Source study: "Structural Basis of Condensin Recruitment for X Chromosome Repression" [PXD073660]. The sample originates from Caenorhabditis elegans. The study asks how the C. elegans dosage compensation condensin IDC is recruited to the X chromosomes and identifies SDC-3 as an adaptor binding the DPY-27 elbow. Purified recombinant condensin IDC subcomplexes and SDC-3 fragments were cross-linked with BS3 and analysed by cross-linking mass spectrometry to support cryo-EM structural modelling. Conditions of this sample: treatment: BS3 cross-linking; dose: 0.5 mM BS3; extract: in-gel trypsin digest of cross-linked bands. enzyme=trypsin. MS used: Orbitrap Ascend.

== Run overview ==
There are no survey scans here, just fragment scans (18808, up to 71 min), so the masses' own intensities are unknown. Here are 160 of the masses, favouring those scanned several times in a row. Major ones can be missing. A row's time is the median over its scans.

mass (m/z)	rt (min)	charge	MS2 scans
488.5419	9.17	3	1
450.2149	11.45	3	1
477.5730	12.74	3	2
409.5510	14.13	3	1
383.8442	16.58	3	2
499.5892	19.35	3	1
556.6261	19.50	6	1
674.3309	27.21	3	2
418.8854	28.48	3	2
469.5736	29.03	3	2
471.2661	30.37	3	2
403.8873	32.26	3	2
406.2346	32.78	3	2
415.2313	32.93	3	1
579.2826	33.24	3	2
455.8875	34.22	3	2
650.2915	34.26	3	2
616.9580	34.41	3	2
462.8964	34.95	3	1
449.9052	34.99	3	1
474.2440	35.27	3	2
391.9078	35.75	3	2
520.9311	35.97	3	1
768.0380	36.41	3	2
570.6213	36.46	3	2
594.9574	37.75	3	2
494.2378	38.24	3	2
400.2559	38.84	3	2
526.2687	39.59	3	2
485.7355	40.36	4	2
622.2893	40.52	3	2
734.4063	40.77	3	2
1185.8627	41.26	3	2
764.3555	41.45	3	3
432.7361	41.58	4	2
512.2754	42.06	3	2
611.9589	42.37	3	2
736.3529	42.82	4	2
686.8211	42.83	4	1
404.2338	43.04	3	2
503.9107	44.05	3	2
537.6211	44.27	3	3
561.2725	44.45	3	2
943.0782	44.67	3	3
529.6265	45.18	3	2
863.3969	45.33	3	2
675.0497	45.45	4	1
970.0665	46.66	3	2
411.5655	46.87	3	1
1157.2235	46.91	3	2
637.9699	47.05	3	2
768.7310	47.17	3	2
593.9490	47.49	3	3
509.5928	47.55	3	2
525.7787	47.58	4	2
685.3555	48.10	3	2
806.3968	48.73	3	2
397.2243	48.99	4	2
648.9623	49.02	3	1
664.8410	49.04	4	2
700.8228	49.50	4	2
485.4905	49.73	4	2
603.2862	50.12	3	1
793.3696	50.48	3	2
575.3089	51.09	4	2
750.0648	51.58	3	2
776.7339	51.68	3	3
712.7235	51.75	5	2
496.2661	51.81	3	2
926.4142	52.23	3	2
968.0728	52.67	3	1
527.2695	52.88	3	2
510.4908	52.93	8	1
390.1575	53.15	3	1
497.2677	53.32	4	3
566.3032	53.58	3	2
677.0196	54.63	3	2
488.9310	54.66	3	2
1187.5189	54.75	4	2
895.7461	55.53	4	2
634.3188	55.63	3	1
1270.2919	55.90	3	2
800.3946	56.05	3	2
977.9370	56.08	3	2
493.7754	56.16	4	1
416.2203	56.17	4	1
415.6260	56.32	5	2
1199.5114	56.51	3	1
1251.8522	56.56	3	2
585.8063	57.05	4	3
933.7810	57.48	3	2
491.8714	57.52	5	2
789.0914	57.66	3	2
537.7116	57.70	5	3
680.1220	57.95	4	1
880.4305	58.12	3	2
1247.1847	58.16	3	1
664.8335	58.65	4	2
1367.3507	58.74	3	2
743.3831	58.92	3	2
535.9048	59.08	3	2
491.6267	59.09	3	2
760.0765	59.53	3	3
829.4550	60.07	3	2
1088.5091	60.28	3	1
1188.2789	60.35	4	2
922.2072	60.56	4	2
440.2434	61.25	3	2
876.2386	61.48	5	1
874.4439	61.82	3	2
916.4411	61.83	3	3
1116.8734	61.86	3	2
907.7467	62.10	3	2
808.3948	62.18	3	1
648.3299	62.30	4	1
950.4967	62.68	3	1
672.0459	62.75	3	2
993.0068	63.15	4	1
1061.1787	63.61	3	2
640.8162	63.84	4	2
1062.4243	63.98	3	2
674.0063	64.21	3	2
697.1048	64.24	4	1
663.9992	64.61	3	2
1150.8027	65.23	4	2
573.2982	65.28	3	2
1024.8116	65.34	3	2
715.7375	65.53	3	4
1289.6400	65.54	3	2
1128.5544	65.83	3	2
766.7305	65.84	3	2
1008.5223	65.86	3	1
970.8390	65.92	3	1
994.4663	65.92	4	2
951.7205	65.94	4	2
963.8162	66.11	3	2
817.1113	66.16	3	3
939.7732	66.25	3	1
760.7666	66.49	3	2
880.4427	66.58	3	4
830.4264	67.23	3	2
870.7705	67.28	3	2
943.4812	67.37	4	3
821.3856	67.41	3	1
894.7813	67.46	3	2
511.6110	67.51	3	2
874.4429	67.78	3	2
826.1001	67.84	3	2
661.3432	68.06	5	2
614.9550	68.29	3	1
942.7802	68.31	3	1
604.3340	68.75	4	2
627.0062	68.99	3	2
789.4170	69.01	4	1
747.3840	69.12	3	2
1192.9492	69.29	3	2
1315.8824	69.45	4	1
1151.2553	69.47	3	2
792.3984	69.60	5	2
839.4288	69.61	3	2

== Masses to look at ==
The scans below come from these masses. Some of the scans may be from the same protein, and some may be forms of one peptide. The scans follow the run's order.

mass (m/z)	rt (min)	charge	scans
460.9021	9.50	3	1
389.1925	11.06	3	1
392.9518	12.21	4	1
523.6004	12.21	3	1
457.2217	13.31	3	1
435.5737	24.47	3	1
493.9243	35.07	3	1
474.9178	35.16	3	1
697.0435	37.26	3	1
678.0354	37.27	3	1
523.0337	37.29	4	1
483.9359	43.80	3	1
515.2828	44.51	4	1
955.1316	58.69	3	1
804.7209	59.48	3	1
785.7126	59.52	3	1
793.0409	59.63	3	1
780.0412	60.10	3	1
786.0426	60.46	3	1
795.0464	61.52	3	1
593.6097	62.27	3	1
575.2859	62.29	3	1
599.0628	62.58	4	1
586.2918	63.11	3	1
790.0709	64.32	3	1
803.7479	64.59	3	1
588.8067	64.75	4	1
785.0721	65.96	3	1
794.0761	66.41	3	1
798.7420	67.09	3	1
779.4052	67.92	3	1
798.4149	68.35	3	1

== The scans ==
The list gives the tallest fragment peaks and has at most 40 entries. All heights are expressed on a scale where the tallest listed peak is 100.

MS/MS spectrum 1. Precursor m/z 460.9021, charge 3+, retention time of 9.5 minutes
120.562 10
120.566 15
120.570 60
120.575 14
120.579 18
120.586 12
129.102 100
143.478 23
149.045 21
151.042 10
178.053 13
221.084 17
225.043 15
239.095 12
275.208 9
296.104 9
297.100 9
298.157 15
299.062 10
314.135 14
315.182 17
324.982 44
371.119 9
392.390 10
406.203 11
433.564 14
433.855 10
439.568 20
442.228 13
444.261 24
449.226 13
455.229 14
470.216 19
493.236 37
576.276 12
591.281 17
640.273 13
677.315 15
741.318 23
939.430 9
Candidate peptides:
1) AKKNPTTM[Oxidation]SGSSR (prob. 99%)
Protein: Condensin complex subunit 1 (dpy-28, Q9U2M1)
What each peak is:
  406.203 y4
  493.236 y5 +S
  640.273 y6 +M[Oxidation]
  741.318 y7 +T
  939.430 y9 +PT
  470.216 y9++
  591.281 y11++ +KN
  576.276 y6-CH4SO
  439.568 prec-CH4SO+++
  455.229 prec-NH3+++

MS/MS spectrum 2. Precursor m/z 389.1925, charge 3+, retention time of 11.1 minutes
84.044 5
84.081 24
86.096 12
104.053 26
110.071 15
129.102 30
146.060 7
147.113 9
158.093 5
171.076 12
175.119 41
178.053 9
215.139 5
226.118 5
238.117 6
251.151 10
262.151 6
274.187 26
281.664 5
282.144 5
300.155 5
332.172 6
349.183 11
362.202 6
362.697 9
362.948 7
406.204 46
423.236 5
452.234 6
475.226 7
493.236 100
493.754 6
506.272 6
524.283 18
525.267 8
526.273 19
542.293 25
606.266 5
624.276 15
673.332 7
Candidate peptides:
1) KNPTTMSGSSR (prob. 99%)
Protein: Condensin complex subunit 1 (dpy-28, Q9U2M1)
What each peak is:
  175.119 y1 +R
  262.151 y2 +S
  349.183 y3 +S
  406.204 y4 +G
  493.236 y5 +S
  624.276 y6 +M
  542.293 b5
  673.332 b6 +M
  158.093 y1-NH3
  475.226 y5-H2O
  238.117 y5-H2O++
  606.266 y6-H2O
  226.118 b2-NH3
  423.236 b4-H2O
  524.283 b5-H2O
  525.267 b5-NH3
  282.144 internal-PTT-H2O
  300.155 internal-PTT
  84.081 imm. K-NH3
  104.053 imm. M

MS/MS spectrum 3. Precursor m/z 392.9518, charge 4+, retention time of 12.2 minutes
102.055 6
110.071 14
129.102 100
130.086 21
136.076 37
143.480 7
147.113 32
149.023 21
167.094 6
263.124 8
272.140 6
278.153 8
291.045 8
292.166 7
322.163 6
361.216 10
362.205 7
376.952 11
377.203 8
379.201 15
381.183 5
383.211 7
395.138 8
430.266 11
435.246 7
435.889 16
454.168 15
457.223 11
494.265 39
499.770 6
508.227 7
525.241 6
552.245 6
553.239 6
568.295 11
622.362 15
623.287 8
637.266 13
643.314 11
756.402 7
Candidate peptides:
1) AKSM[Oxidation]HELISH[Carbamidomethyl]GGTK (prob. 70%)
Protein: Mitotic chromosome and X-chromosome-associated protein mix-1 (mix-1, Q09591), if the peptide is right
What each peak is:
  147.113 y1 +K
  362.205 y4 +GGT
  643.314 y6 +SH[Carbamidomethyl]
  322.163 y6++
  756.402 y7 +I
  435.246 y8++ +L
  499.770 y9++ +E
  568.295 y10++ +H
  379.201 y10+++
  457.223 y12+++ +SM[Oxidation]
  129.102 y1-H2O
  130.086 y1-NH3
  376.952 prec-CH4SO++++
  102.055 imm. E
  110.071 imm. H
  377.203 prec-CH4SO++++ iso1

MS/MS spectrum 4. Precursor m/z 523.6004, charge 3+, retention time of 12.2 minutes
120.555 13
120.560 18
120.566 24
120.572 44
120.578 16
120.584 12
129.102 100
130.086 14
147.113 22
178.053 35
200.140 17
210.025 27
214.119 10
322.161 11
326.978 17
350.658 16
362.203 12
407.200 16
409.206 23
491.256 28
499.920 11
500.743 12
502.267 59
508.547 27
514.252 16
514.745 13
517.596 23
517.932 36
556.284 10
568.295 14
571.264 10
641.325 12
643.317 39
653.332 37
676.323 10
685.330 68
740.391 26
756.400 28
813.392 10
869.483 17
Candidate peptides:
1) AKSM[Oxidation]HELISH[Carbamidomethyl]GGTK (prob. 75%)
Protein: Mitotic chromosome and X-chromosome-associated protein mix-1 (mix-1, Q09591), if the peptide is right
What each peak is:
  147.113 y1 +K
  362.203 y4 +GGT
  556.284 y5 +H[Carbamidomethyl]
  643.317 y6 +S
  322.161 y6++
  756.400 y7 +I
  869.483 y8 +L
  568.295 y10++ +HE
  685.330 y12++ +SM[Oxidation]
  499.920 y13+++ +K
  200.140 b2 +AK
  571.264 b5 +SM[Oxidation]H
  350.658 b6++ +E
  813.392 b7 +L
  407.200 b7++
  129.102 y1-H2O
  130.086 y1-NH3
  491.256 y9-NH3++
  653.332 y12-CH4SO++
  676.323 y12-H2O++
  502.267 prec-CH4SO+++
  517.596 prec-H2O+++
  517.932 prec-H2O+++ iso1

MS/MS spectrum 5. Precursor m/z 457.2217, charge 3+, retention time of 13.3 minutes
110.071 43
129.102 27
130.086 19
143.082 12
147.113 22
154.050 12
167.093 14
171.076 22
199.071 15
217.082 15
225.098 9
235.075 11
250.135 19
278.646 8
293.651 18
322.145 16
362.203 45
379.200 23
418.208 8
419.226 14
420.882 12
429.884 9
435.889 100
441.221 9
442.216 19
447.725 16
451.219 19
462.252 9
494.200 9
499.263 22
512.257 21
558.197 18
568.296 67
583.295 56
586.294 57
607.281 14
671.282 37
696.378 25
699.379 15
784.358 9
Candidate peptides:
1) SM[Oxidation]H[Carbamidomethyl]ELISHGGTK (prob. 55%)
2) SM[Oxidation]HE[Carbamidomethyl]LISHGGTK (prob. 20%)
The doubt is over which residue is modified.
Protein: Mitotic chromosome and X-chromosome-associated protein mix-1 (mix-1, Q09591), if the peptide is right
What each peak is (top candidate):
  147.113 y1 +K
  362.203 y4 +GGT
  499.263 y5 +H
  250.135 y5++
  586.294 y6 +S
  293.651 y6++
  699.379 y7 +I
  568.296 y10++ +H[Carbamidomethyl]EL
  379.200 y10+++
  235.075 b2 +SM[Oxidation]
  558.197 b4 +H[Carbamidomethyl]E
  671.282 b5 +L
  129.102 y1-H2O
  130.086 y1-NH3
  462.252 y9-H2O++
  171.076 b2-CH4SO
  494.200 b4-CH4SO
  607.281 b5-CH4SO
  435.889 prec-CH4SO+++
  451.219 prec-H2O+++
  225.098 internal-SH
  110.071 imm. H

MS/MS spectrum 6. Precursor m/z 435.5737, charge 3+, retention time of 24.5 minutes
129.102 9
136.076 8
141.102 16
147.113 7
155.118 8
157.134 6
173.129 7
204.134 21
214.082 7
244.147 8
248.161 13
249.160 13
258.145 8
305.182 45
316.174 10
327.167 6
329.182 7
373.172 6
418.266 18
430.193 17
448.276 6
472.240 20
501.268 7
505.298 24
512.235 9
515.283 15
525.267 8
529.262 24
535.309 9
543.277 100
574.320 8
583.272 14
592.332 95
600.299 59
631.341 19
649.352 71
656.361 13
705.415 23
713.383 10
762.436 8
Candidate peptides: no reliable match

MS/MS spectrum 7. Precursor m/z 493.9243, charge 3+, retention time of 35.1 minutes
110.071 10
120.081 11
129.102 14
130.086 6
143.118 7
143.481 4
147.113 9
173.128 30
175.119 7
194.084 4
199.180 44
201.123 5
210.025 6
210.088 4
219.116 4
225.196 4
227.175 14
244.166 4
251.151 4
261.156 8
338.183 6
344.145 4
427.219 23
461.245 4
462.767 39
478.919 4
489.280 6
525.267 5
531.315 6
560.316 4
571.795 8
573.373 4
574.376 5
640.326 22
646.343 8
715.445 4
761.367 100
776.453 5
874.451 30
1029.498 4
Candidate peptides:
1) SIHLDGFK[Carbamidomethyl]SYQK (prob. 30%)
2) SIHLD[Carbamidomethyl]GFKSYQK (prob. 10%)
The doubt is over which residue is modified.
Protein: Mitotic chromosome and X-chromosome-associated protein mix-1 (mix-1, Q09591), if the peptide is right
What each peak is (top candidate):
  147.113 y1 +K
  525.267 y4 +SYQ
  1029.498 y8
  571.795 y9++ +L
  640.326 y10++ +H
  427.219 y10+++
  201.123 b2 +SI
  338.183 b3 +H
  129.102 y1-H2O
  130.086 y1-NH3
  173.128 a2
  110.071 imm. H
  120.081 imm. F

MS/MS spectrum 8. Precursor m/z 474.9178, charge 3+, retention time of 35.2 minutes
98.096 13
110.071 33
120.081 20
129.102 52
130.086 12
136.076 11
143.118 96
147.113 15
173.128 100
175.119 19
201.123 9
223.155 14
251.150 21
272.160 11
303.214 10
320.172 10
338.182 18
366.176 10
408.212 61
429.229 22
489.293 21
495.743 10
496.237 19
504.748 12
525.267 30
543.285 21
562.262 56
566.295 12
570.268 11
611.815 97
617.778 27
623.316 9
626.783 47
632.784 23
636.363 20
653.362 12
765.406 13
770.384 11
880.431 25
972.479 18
Candidate peptides:
1) SIHLDGFKSYQK (prob. 99%)
Protein: Mitotic chromosome and X-chromosome-associated protein mix-1 (mix-1, Q09591)
What each peak is:
  147.113 y1 +K
  525.267 y4 +SYQ
  653.362 y5 +K
  429.229 y7++ +GF
  972.479 y8 +D
  543.285 y9++ +L
  611.815 y10++ +H
  408.212 y10+++
  201.123 b2 +SI
  338.182 b3 +H
  566.295 b5 +LD
  623.316 b6 +G
  770.384 b7 +F
  129.102 y1-H2O
  130.086 y1-NH3
  320.172 b3-H2O
  173.128 a2
  223.155 internal-IH-CO
  251.150 internal-IH
  366.176 internal-HLD
  110.071 imm. H
  120.081 imm. F
  136.076 imm. Y

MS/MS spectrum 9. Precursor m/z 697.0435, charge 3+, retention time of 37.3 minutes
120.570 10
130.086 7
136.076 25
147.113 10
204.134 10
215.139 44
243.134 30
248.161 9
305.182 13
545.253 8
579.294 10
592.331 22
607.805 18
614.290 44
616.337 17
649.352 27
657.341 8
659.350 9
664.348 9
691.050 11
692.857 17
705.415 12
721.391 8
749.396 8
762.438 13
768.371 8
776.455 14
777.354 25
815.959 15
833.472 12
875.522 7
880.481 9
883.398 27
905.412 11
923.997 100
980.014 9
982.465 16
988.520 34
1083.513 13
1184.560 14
Candidate peptides:
1) IESEGLRK[Carbamidomethyl]EDVAIGSSITK (prob. 40%)
2) IESEGLRKED[Carbamidomethyl]VAIGSSITK (prob. 15%)
3) IESEGLRKE[Carbamidomethyl]DVAIGSSITK (prob. 15%)
The doubt is over which residue is modified.
Protein: Condensin complex subunit 1 (dpy-28, Q9U2M1), if the peptide is right
What each peak is (top candidate):
  147.113 y1 +K
  248.161 y2 +T
  592.331 y6
  705.415 y7 +I
  776.455 y8 +A
  875.522 y9 +V
  815.959 y15++
  880.481 y16++ +E
  923.997 y17++ +S
  616.337 y17+++
  988.520 y18++ +E
  659.350 y18+++
  243.134 b2 +IE
  607.805 b10++
  657.341 b11++ +V
  692.857 b12++ +A
  749.396 b13++ +I
  130.086 y1-NH3
  980.014 y18-NH3++
  215.139 a2

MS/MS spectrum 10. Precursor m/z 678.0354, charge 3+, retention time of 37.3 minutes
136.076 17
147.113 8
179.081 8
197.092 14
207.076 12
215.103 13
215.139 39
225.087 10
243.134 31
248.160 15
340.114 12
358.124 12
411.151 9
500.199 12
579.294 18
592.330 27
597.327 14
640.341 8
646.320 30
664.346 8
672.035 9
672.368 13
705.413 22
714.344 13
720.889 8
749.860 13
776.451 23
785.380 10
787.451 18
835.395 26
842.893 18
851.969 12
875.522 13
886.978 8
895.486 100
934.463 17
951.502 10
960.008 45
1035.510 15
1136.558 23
Candidate peptides:
1) IESEGLRKEDVAIGSSITK (prob. 99%)
Protein: Condensin complex subunit 1 (dpy-28, Q9U2M1)
What each peak is:
  147.113 y1 +K
  248.160 y2 +T
  592.330 y6
  705.413 y7 +I
  776.451 y8 +A
  875.522 y9 +V
  787.451 y15++
  851.969 y16++ +E
  895.486 y17++ +S
  597.327 y17+++
  960.008 y18++ +E
  640.341 y18+++
  243.134 b2 +IE
  579.294 b10++
  664.346 b12++ +VA
  720.889 b13++ +I
  886.978 y17-NH3++
  951.502 y18-NH3++
  215.139 a2
  672.035 prec-H2O+++
  215.103 internal-DV
  672.368 prec-H2O+++ iso1

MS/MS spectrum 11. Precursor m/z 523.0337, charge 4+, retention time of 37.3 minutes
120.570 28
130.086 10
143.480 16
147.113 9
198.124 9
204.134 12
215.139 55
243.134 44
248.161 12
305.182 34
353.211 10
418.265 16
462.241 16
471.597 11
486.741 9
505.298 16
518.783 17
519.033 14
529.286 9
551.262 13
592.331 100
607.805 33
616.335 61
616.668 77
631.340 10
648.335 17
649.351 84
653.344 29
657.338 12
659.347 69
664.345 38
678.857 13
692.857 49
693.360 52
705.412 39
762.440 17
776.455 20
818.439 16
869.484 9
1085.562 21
Candidate peptides:
1) IESEGLRK[Carbamidomethyl]EDVAIGSSITK (prob. 15%)
2) IESEGLRKED[Carbamidomethyl]VAIGSSITK (prob. 5%)
3) IESEGLRKE[Carbamidomethyl]DVAIGSSITK (prob. 5%)
4) IESE[Carbamidomethyl]GLRKEDVAIGSSITK (prob. 5%)
The doubt is over which residue is modified.
Protein: Condensin complex subunit 1 (dpy-28, Q9U2M1), if the peptide is right
What each peak is (top candidate):
  147.113 y1 +K
  248.161 y2 +T
  592.331 y6
  705.412 y7 +I
  353.211 y7++
  776.455 y8 +A
  616.335 y17+++
  659.347 y18+++ +E
  243.134 b2 +IE
  607.805 b10++
  657.338 b11++ +V
  692.857 b12++ +A
  462.241 b12+++
  648.335 b18+++
  130.086 y1-NH3
  215.139 a2
  518.783 prec-NH3++++
  519.033 prec-NH3++++ iso1
  616.668 y17+++ iso1
  693.360 b12++ iso1

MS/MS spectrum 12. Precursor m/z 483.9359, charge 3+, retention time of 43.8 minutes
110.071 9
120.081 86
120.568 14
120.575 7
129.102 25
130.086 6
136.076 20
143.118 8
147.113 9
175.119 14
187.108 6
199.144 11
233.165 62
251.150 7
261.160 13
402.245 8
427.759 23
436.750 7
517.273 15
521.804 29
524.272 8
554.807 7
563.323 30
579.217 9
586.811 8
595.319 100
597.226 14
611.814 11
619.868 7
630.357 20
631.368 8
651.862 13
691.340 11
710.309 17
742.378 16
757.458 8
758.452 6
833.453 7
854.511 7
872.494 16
Candidate peptides:
1) FIM[Oxidation]GINKLDNIR (prob. 99%)
Protein: Mitotic chromosome and X-chromosome-associated protein mix-1 (mix-1, Q09591)
What each peak is:
  175.119 y1 +R
  402.245 y3 +NI
  517.273 y4 +D
  630.357 y5 +L
  758.452 y6 +K
  872.494 y7 +N
  436.750 y7++
  521.804 y9++ +GI
  595.319 y10++ +M[Oxidation]
  651.862 y11++ +I
  261.160 b2 +FI
  563.323 y10-CH4SO++
  586.811 y10-NH3++
  619.868 y11-CH4SO++
  233.165 a2
  120.081 imm. F

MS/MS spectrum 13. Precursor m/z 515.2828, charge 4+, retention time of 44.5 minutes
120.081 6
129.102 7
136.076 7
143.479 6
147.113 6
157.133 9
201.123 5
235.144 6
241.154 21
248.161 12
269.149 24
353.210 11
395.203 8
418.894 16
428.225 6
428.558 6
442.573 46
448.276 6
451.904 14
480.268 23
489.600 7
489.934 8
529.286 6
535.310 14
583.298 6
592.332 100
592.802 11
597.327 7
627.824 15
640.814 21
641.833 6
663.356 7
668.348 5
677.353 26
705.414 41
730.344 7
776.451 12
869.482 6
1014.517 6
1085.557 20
Against scan 10, the neutral mass is about 26.02 Da heavier. Recurring here: that scan's y1, y2, y6, y7, y8 and y17+++. Shifted by that mass, divided by the ion's charge: scan 10's b2 to 269.149, b12++ to 677.353.
Candidate peptides:
1) [Delta:H(2)C(2)]-IESEGLRKEDVAIGSSITK (prob. 85%)
Protein: Condensin complex subunit 1 (dpy-28, Q9U2M1)
What each peak is:
  147.113 y1 +K
  248.161 y2 +T
  448.276 y4 +SI
  535.310 y5 +S
  592.332 y6 +G
  705.414 y7 +I
  353.210 y7++
  776.451 y8 +A
  597.327 y17+++
  269.149 b2 +[Delta:H(2)C(2)]-IE
  395.203 b10+++
  641.833 b11++ +V
  428.225 b11+++
  677.353 b12++ +A
  451.904 b12+++
  489.600 b13+++ +I
  129.102 y1-H2O
  583.298 b10-H2O++
  668.348 b12-H2O++
  241.154 a2
  201.123 internal-SI
  428.558 b11+++ iso1
  489.934 b13+++ iso1

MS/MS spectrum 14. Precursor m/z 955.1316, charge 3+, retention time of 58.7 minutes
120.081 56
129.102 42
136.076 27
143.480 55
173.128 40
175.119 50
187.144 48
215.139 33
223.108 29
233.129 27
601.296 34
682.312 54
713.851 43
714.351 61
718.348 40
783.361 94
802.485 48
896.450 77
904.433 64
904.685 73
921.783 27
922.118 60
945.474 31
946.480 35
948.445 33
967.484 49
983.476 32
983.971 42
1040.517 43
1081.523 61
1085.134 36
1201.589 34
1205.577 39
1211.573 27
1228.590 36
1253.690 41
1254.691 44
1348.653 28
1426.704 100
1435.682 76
Candidate peptides:
1) SYQKHTDILDFSPTFNAITGYNGSGK with an M+2 precursor (prob. 90%)
Protein: Mitotic chromosome and X-chromosome-associated protein mix-1 (mix-1, Q09591)
What each peak is:
  682.312 y7
  783.361 y8 +T
  896.450 y9 +I
  967.484 y10 +A
  1081.523 y11 +N
  1228.590 y12 +F
  1426.704 y14 +PT
  713.851 y14++
  1201.589 b10
  601.296 b10++
  1348.653 b11 +F
  1435.682 b12 +S
  718.348 b12++
  983.476 b17++
  129.102 y1-H2O
  1211.573 y12-NH3
  223.108 a2
  948.445 prec-H2O+++
  187.144 internal-IT-CO
  215.139 internal-IT
  120.081 imm. F
  136.076 imm. Y
  714.351 y14++ iso1
  983.971 b17++ iso1

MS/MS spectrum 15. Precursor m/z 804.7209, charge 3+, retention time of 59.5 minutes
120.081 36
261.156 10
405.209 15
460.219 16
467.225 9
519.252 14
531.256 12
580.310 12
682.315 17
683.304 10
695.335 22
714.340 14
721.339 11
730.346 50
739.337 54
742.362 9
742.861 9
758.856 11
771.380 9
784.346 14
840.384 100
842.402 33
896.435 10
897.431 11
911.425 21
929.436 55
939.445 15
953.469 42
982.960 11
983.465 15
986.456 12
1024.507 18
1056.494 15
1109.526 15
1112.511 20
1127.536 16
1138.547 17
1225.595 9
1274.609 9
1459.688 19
Candidate peptides: none found

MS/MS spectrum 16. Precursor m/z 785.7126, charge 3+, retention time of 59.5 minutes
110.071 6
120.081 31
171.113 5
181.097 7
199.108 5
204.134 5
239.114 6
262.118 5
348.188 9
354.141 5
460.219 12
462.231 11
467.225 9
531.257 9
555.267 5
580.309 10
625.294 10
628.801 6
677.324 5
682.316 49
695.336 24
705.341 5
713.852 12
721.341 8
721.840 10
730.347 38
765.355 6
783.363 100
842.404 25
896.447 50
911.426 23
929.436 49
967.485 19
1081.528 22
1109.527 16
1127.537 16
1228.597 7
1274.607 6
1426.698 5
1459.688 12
Candidate peptides:
1) HTDILDFSPTFNAITGYNGSGK (prob. 99%)
Protein: Mitotic chromosome and X-chromosome-associated protein mix-1 (mix-1, Q09591)
What each peak is:
  204.134 y2 +GK
  348.188 y4 +GS
  462.231 y5 +N
  625.294 y6 +Y
  682.316 y7 +G
  783.363 y8 +T
  896.447 y9 +I
  967.485 y10 +A
  1081.528 y11 +N
  1228.597 y12 +F
  1426.698 y14 +PT
  713.852 y14++
  1109.527 y21++
  239.114 b2 +HT
  354.141 b3 +D
  467.225 b4 +I
  580.309 b5 +L
  695.336 b6 +D
  842.404 b7 +F
  929.436 b8 +S
  1127.537 b10 +PT
  1274.607 b11 +F
  1459.688 b13 +NA
  730.347 b13++
  765.355 y8-H2O
  705.341 y14-NH3++
  677.324 b6-H2O
  911.426 b8-H2O
  555.267 b10-H2O++
  628.801 b11-H2O++
  721.341 b13-H2O++
  721.840 b13-NH3++
  171.113 internal-PT-CO
  181.097 internal-PT-H2O
  199.108 internal-PT
  262.118 internal-FN
  460.219 internal-PTFN
  531.257 internal-PTFNA
  110.071 imm. H
  120.081 imm. F

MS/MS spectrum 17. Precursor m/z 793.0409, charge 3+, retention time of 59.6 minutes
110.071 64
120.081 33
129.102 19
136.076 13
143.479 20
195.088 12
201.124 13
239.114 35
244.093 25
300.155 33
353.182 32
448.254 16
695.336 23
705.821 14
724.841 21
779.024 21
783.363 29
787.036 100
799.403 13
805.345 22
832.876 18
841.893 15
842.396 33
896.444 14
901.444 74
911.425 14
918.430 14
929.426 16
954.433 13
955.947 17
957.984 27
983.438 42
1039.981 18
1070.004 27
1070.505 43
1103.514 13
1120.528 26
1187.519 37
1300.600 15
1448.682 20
Candidate peptides: no reliable match

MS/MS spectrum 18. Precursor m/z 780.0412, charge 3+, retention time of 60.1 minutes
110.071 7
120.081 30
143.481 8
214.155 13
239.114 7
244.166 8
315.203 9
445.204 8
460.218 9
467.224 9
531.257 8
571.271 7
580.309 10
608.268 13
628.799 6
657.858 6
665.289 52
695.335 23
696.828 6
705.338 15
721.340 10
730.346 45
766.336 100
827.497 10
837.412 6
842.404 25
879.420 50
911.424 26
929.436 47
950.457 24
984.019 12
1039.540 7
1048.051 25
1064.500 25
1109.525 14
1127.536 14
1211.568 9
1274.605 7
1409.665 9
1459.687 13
Against scan 16, this peptide measures about 17.01 Da lighter. The peaks in common include scan 16's b5, b6, b7, b8, b10, b11, b13 and b13++. Shifted by that mass: that scan's y6 to 608.268, y7 to 665.289, y8 to 766.336, y9 to 879.420, y10 to 950.457.
Candidate peptides:
1) HTDILDFSPTFNAITGYN[Ammonia-loss]GSGK (prob. 70%)
Protein: Mitotic chromosome and X-chromosome-associated protein mix-1 (mix-1, Q09591), if the peptide is right
What each peak is:
  445.204 y5
  608.268 y6 +Y
  665.289 y7 +G
  766.336 y8 +T
  879.420 y9 +I
  950.457 y10 +A
  1064.500 y11 +N
  1211.568 y12 +F
  1409.665 y14 +PT
  705.338 y14++
  239.114 b2 +HT
  467.224 b4 +DI
  580.309 b5 +L
  695.335 b6 +D
  842.404 b7 +F
  929.436 b8 +S
  1127.536 b10 +PT
  1274.605 b11 +F
  1459.687 b13 +NA
  730.346 b13++
  837.412 b15++ +IT
  696.828 y14-NH3++
  911.424 b8-H2O
  1109.525 b10-H2O
  628.799 b11-H2O++
  721.340 b13-H2O++
  460.218 internal-PTFN
  531.257 internal-PTFNA
  110.071 imm. H
  120.081 imm. F

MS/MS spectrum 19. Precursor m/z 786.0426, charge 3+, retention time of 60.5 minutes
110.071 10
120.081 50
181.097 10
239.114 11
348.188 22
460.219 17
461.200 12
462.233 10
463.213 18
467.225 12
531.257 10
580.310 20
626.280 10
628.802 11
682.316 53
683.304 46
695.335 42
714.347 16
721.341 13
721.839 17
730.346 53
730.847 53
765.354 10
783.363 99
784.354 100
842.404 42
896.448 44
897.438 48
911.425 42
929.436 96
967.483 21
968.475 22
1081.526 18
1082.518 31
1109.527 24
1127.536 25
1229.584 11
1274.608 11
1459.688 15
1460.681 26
Relative to scan 16, this peptide measures about 0.99 Da heavier. Recurring here: scan 16's b6, b7, b8, b10, b11, b13, b13++ and y4. Moved by the same mass: that scan's y5 to 463.213, y6 to 626.280, y7 to 683.304, y8 to 784.354, y9 to 897.438.
Candidate peptides:
1) HTDILDFSPTFNAITGYN[Deamidated]GSGK (prob. 95%)
Protein: Mitotic chromosome and X-chromosome-associated protein mix-1 (mix-1, Q09591)
What each peak is:
  348.188 y4
  463.213 y5 +N[Deamidated]
  626.280 y6 +Y
  683.304 y7 +G
  784.354 y8 +T
  897.438 y9 +I
  968.475 y10 +A
  1082.518 y11 +N
  1229.584 y12 +F
  714.347 y14++ +PT
  239.114 b2 +HT
  467.225 b4 +DI
  580.310 b5 +L
  695.335 b6 +D
  842.404 b7 +F
  929.436 b8 +S
  1127.536 b10 +PT
  1274.608 b11 +F
  1459.688 b13 +NA
  730.346 b13++
  911.425 b8-H2O
  1109.527 b10-H2O
  628.802 b11-H2O++
  721.341 b13-H2O++
  721.839 b13-NH3++
  460.219 internal-PTFN
  531.257 internal-PTFNA
  110.071 imm. H
  120.081 imm. F
  730.847 b13++ iso1
  1460.681 b13 iso1

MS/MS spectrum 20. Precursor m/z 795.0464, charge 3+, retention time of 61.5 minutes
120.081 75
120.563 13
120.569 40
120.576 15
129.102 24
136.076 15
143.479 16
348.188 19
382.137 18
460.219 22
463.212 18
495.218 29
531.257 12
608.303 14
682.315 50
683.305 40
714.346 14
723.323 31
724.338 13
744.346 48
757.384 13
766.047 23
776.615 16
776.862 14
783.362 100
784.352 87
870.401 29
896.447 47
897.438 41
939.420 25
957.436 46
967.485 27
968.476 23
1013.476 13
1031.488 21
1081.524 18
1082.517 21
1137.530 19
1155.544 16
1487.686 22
Against scan 16, the neutral mass is about 28.00 Da heavier. Shared peaks include that scan's y4, y7, y8, y9, y10 and y11. Moved by the same mass: scan 16's b3 to 382.137, b4 to 495.218, b5 to 608.303, b6 to 723.323, b7 to 870.401.
Candidate peptides:
1) HT[Formyl]DILDFSPTFNAITGYNGSGK (prob. 80%)
Protein: Mitotic chromosome and X-chromosome-associated protein mix-1 (mix-1, Q09591), if the peptide is right
What each peak is:
  348.188 y4
  682.315 y7 +GYN
  783.362 y8 +T
  896.447 y9 +I
  967.485 y10 +A
  1081.524 y11 +N
  382.137 b3 +HT[Formyl]D
  495.218 b4 +I
  608.303 b5 +L
  723.323 b6 +D
  870.401 b7 +F
  957.436 b8 +S
  1155.544 b10 +PT
  1487.686 b13 +FNA
  744.346 b13++
  129.102 y1-H2O
  939.420 b8-H2O
  1137.530 b10-H2O
  460.219 internal-PTFN
  531.257 internal-PTFNA
  120.081 imm. F
  136.076 imm. Y

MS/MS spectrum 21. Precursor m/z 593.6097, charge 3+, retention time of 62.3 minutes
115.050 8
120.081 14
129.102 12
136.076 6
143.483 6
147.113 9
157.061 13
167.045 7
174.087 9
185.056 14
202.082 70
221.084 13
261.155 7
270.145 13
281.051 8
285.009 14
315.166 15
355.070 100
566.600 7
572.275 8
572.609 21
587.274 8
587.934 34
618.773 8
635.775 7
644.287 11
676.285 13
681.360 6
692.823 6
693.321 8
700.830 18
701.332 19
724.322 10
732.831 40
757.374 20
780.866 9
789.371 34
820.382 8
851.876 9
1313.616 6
Candidate peptides:
1) SNILDSIC[Carbamidomethyl]FIM[Oxidation]GINK + a calcium ion in place of two protons (+37.947 Da) (site open) (prob. 40%)
Protein: Mitotic chromosome and X-chromosome-associated protein mix-1 (mix-1, Q09591), if the peptide is right
What each peak is:
  147.113 y1 +K
  261.155 y2 +N
  676.285 y11++
  732.831 y12++ +L
  789.371 y13++ +I
  202.082 b2 +SN
  315.166 b3 +I
  129.102 y1-H2O
  644.287 y11-CH4SO++
  700.830 y12-CH4SO++
  724.322 y12-NH3++
  757.374 y13-CH4SO++
  185.056 b2-NH3
  174.087 a2
  572.275 prec-CH4SO+++
  587.934 prec-NH3+++
  120.081 imm. F
  701.332 y12-CH4SO++ iso1

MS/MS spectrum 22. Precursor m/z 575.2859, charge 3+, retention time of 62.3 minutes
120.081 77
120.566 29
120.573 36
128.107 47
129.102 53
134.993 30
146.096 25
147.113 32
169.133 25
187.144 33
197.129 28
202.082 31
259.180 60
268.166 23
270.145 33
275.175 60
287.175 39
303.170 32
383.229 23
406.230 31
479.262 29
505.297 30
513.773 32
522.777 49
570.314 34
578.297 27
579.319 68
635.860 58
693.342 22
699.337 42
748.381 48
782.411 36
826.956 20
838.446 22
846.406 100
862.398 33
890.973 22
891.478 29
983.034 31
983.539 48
Candidate peptides: none found

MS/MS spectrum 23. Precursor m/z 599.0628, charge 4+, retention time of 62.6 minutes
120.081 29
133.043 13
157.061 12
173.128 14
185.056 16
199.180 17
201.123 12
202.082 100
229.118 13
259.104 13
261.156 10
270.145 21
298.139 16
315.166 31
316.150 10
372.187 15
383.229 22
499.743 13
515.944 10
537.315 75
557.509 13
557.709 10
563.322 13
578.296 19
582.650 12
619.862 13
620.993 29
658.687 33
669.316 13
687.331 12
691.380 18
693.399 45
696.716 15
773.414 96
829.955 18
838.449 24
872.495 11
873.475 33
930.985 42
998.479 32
Candidate peptides:
1) SNILD[Carbamidomethyl]SIC[Carbamidomethyl]FIMGINKLDNIR (prob. 30%)
Protein: Mitotic chromosome and X-chromosome-associated protein mix-1 (mix-1, Q09591), if the peptide is right
What each peak is:
  872.495 y7
  202.082 b2 +SN
  315.166 b3 +I
  687.331 b6 +LD[Carbamidomethyl]S
  185.056 b2-NH3
  298.139 b3-NH3
  669.316 b6-H2O
  120.081 imm. F
  133.043 imm. C(cam)

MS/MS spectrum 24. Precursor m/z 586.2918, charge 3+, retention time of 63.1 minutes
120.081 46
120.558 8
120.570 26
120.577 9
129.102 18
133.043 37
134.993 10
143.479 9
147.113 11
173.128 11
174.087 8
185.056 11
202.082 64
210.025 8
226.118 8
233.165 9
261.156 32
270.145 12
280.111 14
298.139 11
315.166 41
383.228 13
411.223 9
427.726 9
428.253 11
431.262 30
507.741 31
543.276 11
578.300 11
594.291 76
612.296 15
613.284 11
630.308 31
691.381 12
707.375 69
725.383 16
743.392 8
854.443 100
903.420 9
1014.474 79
Candidate peptides:
1) SNILDSIC[Carbamidomethyl]FIM[Dioxidation]GINK (prob. 90%)
Protein: Mitotic chromosome and X-chromosome-associated protein mix-1 (mix-1, Q09591)
What each peak is:
  147.113 y1 +K
  261.156 y2 +N
  431.262 y4 +GI
  594.291 y5 +M[Dioxidation]
  707.375 y6 +I
  854.443 y7 +F
  427.726 y7++
  1014.474 y8 +C[Carbamidomethyl]
  507.741 y8++
  202.082 b2 +SN
  315.166 b3 +I
  428.253 b4 +L
  543.276 b5 +D
  630.308 b6 +S
  743.392 b7 +I
  903.420 b8 +C[Carbamidomethyl]
  129.102 y1-H2O
  185.056 b2-NH3
  298.139 b3-NH3
  411.223 b4-NH3
  612.296 b6-H2O
  613.284 b6-NH3
  725.383 b7-H2O
  174.087 a2
  120.081 imm. F
  133.043 imm. C(cam)

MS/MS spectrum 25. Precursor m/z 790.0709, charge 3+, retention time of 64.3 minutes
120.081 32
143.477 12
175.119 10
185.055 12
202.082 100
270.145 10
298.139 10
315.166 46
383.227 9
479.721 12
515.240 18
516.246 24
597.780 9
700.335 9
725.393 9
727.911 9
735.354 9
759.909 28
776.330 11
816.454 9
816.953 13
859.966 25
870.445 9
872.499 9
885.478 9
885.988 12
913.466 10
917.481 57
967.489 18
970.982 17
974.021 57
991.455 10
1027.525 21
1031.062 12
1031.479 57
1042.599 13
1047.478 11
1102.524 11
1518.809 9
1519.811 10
Candidate peptides:
1) SNILDSIC[Carbamidomethyl]FIM[Dioxidation]GINKLDNIR (prob. 40%)
Protein: Mitotic chromosome and X-chromosome-associated protein mix-1 (mix-1, Q09591), if the peptide is right
What each peak is:
  175.119 y1 +R
  872.499 y7
  1042.599 y9 +GI
  913.466 y15++
  970.982 y16++ +D
  1027.525 y17++ +L
  202.082 b2 +SN
  315.166 b3 +I
  185.055 b2-NH3
  298.139 b3-NH3
  120.081 imm. F

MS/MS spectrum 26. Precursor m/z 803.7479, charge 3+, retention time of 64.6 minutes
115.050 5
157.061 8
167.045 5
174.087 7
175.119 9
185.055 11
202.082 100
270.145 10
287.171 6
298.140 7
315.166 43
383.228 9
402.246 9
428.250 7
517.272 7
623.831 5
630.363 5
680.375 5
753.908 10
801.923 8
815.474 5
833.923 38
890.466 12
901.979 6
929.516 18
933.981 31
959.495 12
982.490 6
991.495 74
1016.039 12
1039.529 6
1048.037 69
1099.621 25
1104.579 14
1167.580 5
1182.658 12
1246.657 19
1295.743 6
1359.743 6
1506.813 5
Compared with scan 12, this peptide measures about 959.44 Da heavier. The peaks in common include that scan's y1, y3, y4 and y5.
Candidate peptides:
1) SNILDSIC[Carbamidomethyl]FIM[Oxidation]GINK[Carbamidomethyl]LDNIR (prob. 90%)
Protein: Mitotic chromosome and X-chromosome-associated protein mix-1 (mix-1, Q09591)
What each peak is:
  175.119 y1 +R
  402.246 y3 +NI
  517.272 y4 +D
  630.363 y5 +L
  815.474 y6 +K[Carbamidomethyl]
  929.516 y7 +N
  1099.621 y9 +GI
  1246.657 y10 +M[Oxidation]
  623.831 y10++
  1359.743 y11 +I
  680.375 y11++
  1506.813 y12 +F
  753.908 y12++
  833.923 y13++ +C[Carbamidomethyl]
  890.466 y14++ +I
  933.981 y15++ +S
  991.495 y16++ +D
  1048.037 y17++ +L
  1104.579 y18++ +I
  202.082 b2 +SN
  315.166 b3 +I
  428.250 b4 +L
  1182.658 y10-CH4SO
  1295.743 y11-CH4SO
  801.923 y13-CH4SO++
  901.979 y15-CH4SO++
  959.495 y16-CH4SO++
  982.490 y16-H2O++
  1016.039 y17-CH4SO++
  1039.529 y17-NH3++
  185.055 b2-NH3
  298.140 b3-NH3
  174.087 a2
  287.171 a3

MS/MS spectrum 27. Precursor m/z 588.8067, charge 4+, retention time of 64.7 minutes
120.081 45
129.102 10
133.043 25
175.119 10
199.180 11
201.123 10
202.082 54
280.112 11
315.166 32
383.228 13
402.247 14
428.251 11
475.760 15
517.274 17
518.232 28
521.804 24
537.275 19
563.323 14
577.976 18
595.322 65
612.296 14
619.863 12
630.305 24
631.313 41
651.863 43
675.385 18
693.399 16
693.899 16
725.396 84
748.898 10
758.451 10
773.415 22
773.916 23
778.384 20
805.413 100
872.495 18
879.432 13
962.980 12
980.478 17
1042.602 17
Against scan 26, this peptide measures about 57.02 Da lighter. The peaks in common include that scan's b2, b3, b4, y1, y3 and y4. Shifted by that mass, divided by the ion's charge: that scan's y6 to 758.451, y7 to 872.495, y9 to 1042.602, y10++ to 595.322, y11++ to 651.863.
Candidate peptides:
1) SNILDSIC[Carbamidomethyl]FIM[Oxidation]GINKLDNIR (prob. 99%)
Protein: Mitotic chromosome and X-chromosome-associated protein mix-1 (mix-1, Q09591)
What each peak is:
  175.119 y1 +R
  402.247 y3 +NI
  517.274 y4 +D
  758.451 y6 +KL
  872.495 y7 +N
  1042.602 y9 +GI
  521.804 y9++
  595.322 y10++ +M[Oxidation]
  651.863 y11++ +I
  725.396 y12++ +F
  805.413 y13++ +C[Carbamidomethyl]
  537.275 y13+++
  962.980 y16++ +DSI
  202.082 b2 +SN
  315.166 b3 +I
  428.251 b4 +L
  630.305 b6 +DS
  563.323 y10-CH4SO++
  619.863 y11-CH4SO++
  693.399 y12-CH4SO++
  773.415 y13-CH4SO++
  612.296 b6-H2O
  201.123 internal-SI
  120.081 imm. F
  133.043 imm. C(cam)
  693.899 y12-CH4SO++ iso1
  773.916 y13-CH4SO++ iso1

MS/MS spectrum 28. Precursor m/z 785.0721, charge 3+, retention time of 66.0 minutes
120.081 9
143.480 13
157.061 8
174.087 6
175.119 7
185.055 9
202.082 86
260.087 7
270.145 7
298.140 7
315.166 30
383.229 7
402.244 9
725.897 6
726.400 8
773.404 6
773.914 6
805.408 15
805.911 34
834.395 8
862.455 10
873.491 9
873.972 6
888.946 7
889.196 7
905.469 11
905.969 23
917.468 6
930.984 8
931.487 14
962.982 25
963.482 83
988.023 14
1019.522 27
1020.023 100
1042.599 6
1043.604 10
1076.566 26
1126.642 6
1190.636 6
Against scan 27, the neutral mass is about 1.00 Da heavier. Recurring here: scan 27's b2, b3, y1 and y3. Shifted by that mass, divided by the ion's charge: scan 27's y7 to 873.491, y9 to 1043.604, y12++ to 725.897, y13++ to 805.911, y16++ to 963.482.
Candidate peptides:
1) SNILDSIC[Carbamidomethyl]FIM[Oxidation]GIN[Deamidated]KLDNIR (prob. 80%)
Protein: Mitotic chromosome and X-chromosome-associated protein mix-1 (mix-1, Q09591), if the peptide is right
What each peak is:
  175.119 y1 +R
  402.244 y3 +NI
  873.491 y7
  1043.604 y9 +GI
  1190.636 y10 +M[Oxidation]
  725.897 y12++ +FI
  805.911 y13++ +C[Carbamidomethyl]
  862.455 y14++ +I
  905.969 y15++ +S
  963.482 y16++ +D
  1020.023 y17++ +L
  1076.566 y18++ +I
  202.082 b2 +SN
  315.166 b3 +I
  773.914 y13-CH4SO++
  873.972 y15-CH4SO++
  931.487 y16-CH4SO++
  988.023 y17-CH4SO++
  185.055 b2-NH3
  298.140 b3-NH3
  174.087 a2
  120.081 imm. F
  726.400 y12++ iso1

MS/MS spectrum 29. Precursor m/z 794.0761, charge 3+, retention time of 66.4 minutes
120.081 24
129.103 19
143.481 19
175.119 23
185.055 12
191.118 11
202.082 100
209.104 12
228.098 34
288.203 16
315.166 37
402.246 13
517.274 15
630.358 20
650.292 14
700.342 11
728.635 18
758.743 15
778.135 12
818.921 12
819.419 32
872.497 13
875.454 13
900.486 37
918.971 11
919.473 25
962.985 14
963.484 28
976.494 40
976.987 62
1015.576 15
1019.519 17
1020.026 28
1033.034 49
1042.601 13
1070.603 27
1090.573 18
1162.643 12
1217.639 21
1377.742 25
Candidate peptides: none found

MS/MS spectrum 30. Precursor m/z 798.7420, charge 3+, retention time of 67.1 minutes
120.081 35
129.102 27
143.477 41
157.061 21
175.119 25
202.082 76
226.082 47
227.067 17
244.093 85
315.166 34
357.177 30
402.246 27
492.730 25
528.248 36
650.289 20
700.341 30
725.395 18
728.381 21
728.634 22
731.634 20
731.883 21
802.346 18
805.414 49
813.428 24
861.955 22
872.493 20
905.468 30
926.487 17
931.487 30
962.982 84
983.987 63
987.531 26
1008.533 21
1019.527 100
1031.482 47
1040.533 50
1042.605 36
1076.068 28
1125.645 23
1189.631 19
Candidate peptides: not identified

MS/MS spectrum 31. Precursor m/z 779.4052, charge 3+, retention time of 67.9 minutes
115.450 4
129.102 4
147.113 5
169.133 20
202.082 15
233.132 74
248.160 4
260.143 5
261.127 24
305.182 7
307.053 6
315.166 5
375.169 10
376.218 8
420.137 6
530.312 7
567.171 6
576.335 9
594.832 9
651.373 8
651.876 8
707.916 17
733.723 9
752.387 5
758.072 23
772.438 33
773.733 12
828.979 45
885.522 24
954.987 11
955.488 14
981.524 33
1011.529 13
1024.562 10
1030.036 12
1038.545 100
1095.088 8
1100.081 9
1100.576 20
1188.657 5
Compared with scan 27, the neutral mass is about 16.00 Da lighter. The peaks in common include scan 27's b2 and b3. Moved by the same mass, divided by the ion's charge: scan 27's y16++ to 954.987.
Candidate peptides:
1) SNILDSIC[Carbamidomethyl]FIMGINKLDNIR (prob. 60%)
Protein: Mitotic chromosome and X-chromosome-associated protein mix-1 (mix-1, Q09591), if the peptide is right
What each peak is:
  954.987 y16++
  1011.529 y17++ +L
  202.082 b2 +SN
  315.166 b3 +I
  773.733 prec-NH3+++
  955.488 y16++ iso1

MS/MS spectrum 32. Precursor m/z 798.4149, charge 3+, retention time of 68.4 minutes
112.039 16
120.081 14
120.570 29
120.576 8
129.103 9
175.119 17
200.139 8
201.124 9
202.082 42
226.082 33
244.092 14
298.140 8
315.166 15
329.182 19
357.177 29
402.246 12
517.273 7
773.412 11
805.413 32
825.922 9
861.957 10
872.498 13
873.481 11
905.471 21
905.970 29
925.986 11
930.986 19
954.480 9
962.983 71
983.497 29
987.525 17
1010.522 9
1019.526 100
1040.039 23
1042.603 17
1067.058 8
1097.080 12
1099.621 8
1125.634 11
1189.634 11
Candidate peptides:
1) SNILDSIC[Carbamidomethyl]FIM[Carbamidomethyl]GINKLDNIR (prob. 50%)
2) SNILDSIC[Carbamidomethyl]FIMGINK[Carbamidomethyl]LDNIR (prob. 25%)
The doubt is over which residue is modified.
Protein: Mitotic chromosome and X-chromosome-associated protein mix-1 (mix-1, Q09591), if the peptide is right
What each peak is (top candidate):
  175.119 y1 +R
  402.246 y3 +NI
  517.273 y4 +D
  872.498 y7 +NKL
  1042.603 y9 +GI
  825.922 y13++
  925.986 y15++ +SI
  983.497 y16++ +D
  1040.039 y17++ +L
  202.082 b2 +SN
  315.166 b3 +I
  298.140 b3-NH3
  120.081 imm. F

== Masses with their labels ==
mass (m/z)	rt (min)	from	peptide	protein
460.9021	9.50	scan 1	AKKNPTTM[Oxidation]SGSSR	dpy-28
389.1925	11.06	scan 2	KNPTTMSGSSR	dpy-28
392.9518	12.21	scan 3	AKSM[Oxidation]HELISH[Carbamidomethyl]GGTK (uncertain)	mix-1, if the peptide is right
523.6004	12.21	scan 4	AKSM[Oxidation]HELISH[Carbamidomethyl]GGTK (uncertain)	mix-1, if the peptide is right
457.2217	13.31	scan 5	SM[Oxidation]H[Carbamidomethyl]ELISHGGTK (uncertain)	mix-1, if the peptide is right
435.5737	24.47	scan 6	unlabelled	-
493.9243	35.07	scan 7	SIHLDGFK[Carbamidomethyl]SYQK (only a guess)	mix-1, if the peptide is right
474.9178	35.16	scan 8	SIHLDGFKSYQK	mix-1
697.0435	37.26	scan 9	IESEGLRK[Carbamidomethyl]EDVAIGSSITK (only a guess)	dpy-28, if the peptide is right
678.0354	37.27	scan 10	IESEGLRKEDVAIGSSITK	dpy-28
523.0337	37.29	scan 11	IESEGLRK[Carbamidomethyl]EDVAIGSSITK (only a guess)	dpy-28, if the peptide is right
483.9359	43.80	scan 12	FIM[Oxidation]GINKLDNIR	mix-1
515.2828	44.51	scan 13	[Delta:H(2)C(2)]-IESEGLRKEDVAIGSSITK	dpy-28
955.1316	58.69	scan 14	SYQKHTDILDFSPTFNAITGYNGSGK with an M+2 precursor	mix-1
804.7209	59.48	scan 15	unlabelled	-
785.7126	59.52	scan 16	HTDILDFSPTFNAITGYNGSGK	mix-1
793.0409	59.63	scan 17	unlabelled	-
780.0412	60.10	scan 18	HTDILDFSPTFNAITGYN[Ammonia-loss]GSGK (uncertain)	mix-1, if the peptide is right
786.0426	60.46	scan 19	HTDILDFSPTFNAITGYN[Deamidated]GSGK	mix-1
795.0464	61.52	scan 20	HT[Formyl]DILDFSPTFNAITGYNGSGK (uncertain)	mix-1, if the peptide is right
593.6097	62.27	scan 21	SNILDSIC[Carbamidomethyl]FIM[Oxidation]GINK and a calcium ion in place of two protons (+37.947 Da), position not fixed by the fragments (only a guess)	mix-1, if the peptide is right
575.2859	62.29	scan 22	unlabelled	-
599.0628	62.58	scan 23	SNILD[Carbamidomethyl]SIC[Carbamidomethyl]FIMGINKLDNIR (only a guess)	mix-1, if the peptide is right
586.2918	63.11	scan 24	SNILDSIC[Carbamidomethyl]FIM[Dioxidation]GINK	mix-1
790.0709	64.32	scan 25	SNILDSIC[Carbamidomethyl]FIM[Dioxidation]GINKLDNIR (only a guess)	mix-1, if the peptide is right
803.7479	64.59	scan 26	SNILDSIC[Carbamidomethyl]FIM[Oxidation]GINK[Carbamidomethyl]LDNIR	mix-1
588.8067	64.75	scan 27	SNILDSIC[Carbamidomethyl]FIM[Oxidation]GINKLDNIR	mix-1
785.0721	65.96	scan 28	SNILDSIC[Carbamidomethyl]FIM[Oxidation]GIN[Deamidated]KLDNIR (uncertain)	mix-1, if the peptide is right
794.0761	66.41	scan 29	unlabelled	-
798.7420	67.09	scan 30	unlabelled	-
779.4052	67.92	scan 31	SNILDSIC[Carbamidomethyl]FIMGINKLDNIR (uncertain)	mix-1, if the peptide is right
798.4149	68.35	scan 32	SNILDSIC[Carbamidomethyl]FIM[Carbamidomethyl]GINKLDNIR (only a guess)	mix-1, if the peptide is right

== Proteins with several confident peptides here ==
- Scans 1, 2, 10 and 13: 3 peptides of Condensin complex subunit 1 (dpy-28, Q9U2M1). These scans cover residues 1405-1423 and 1428-1440 of its 1499 residues. Scans 9 and 11 may belong here too.
- Scans 8, 12, 14, 16, 19, 24, 26 and 27: 6 peptides of Mitotic chromosome and X-chromosome-associated protein mix-1 (mix-1, Q09591). These scans cover residues 5-58 of its 1244 residues. Scans 3, 4, 5, 7, 18, 20, 21, 23, 25, 28, 31 and 32 may belong here too.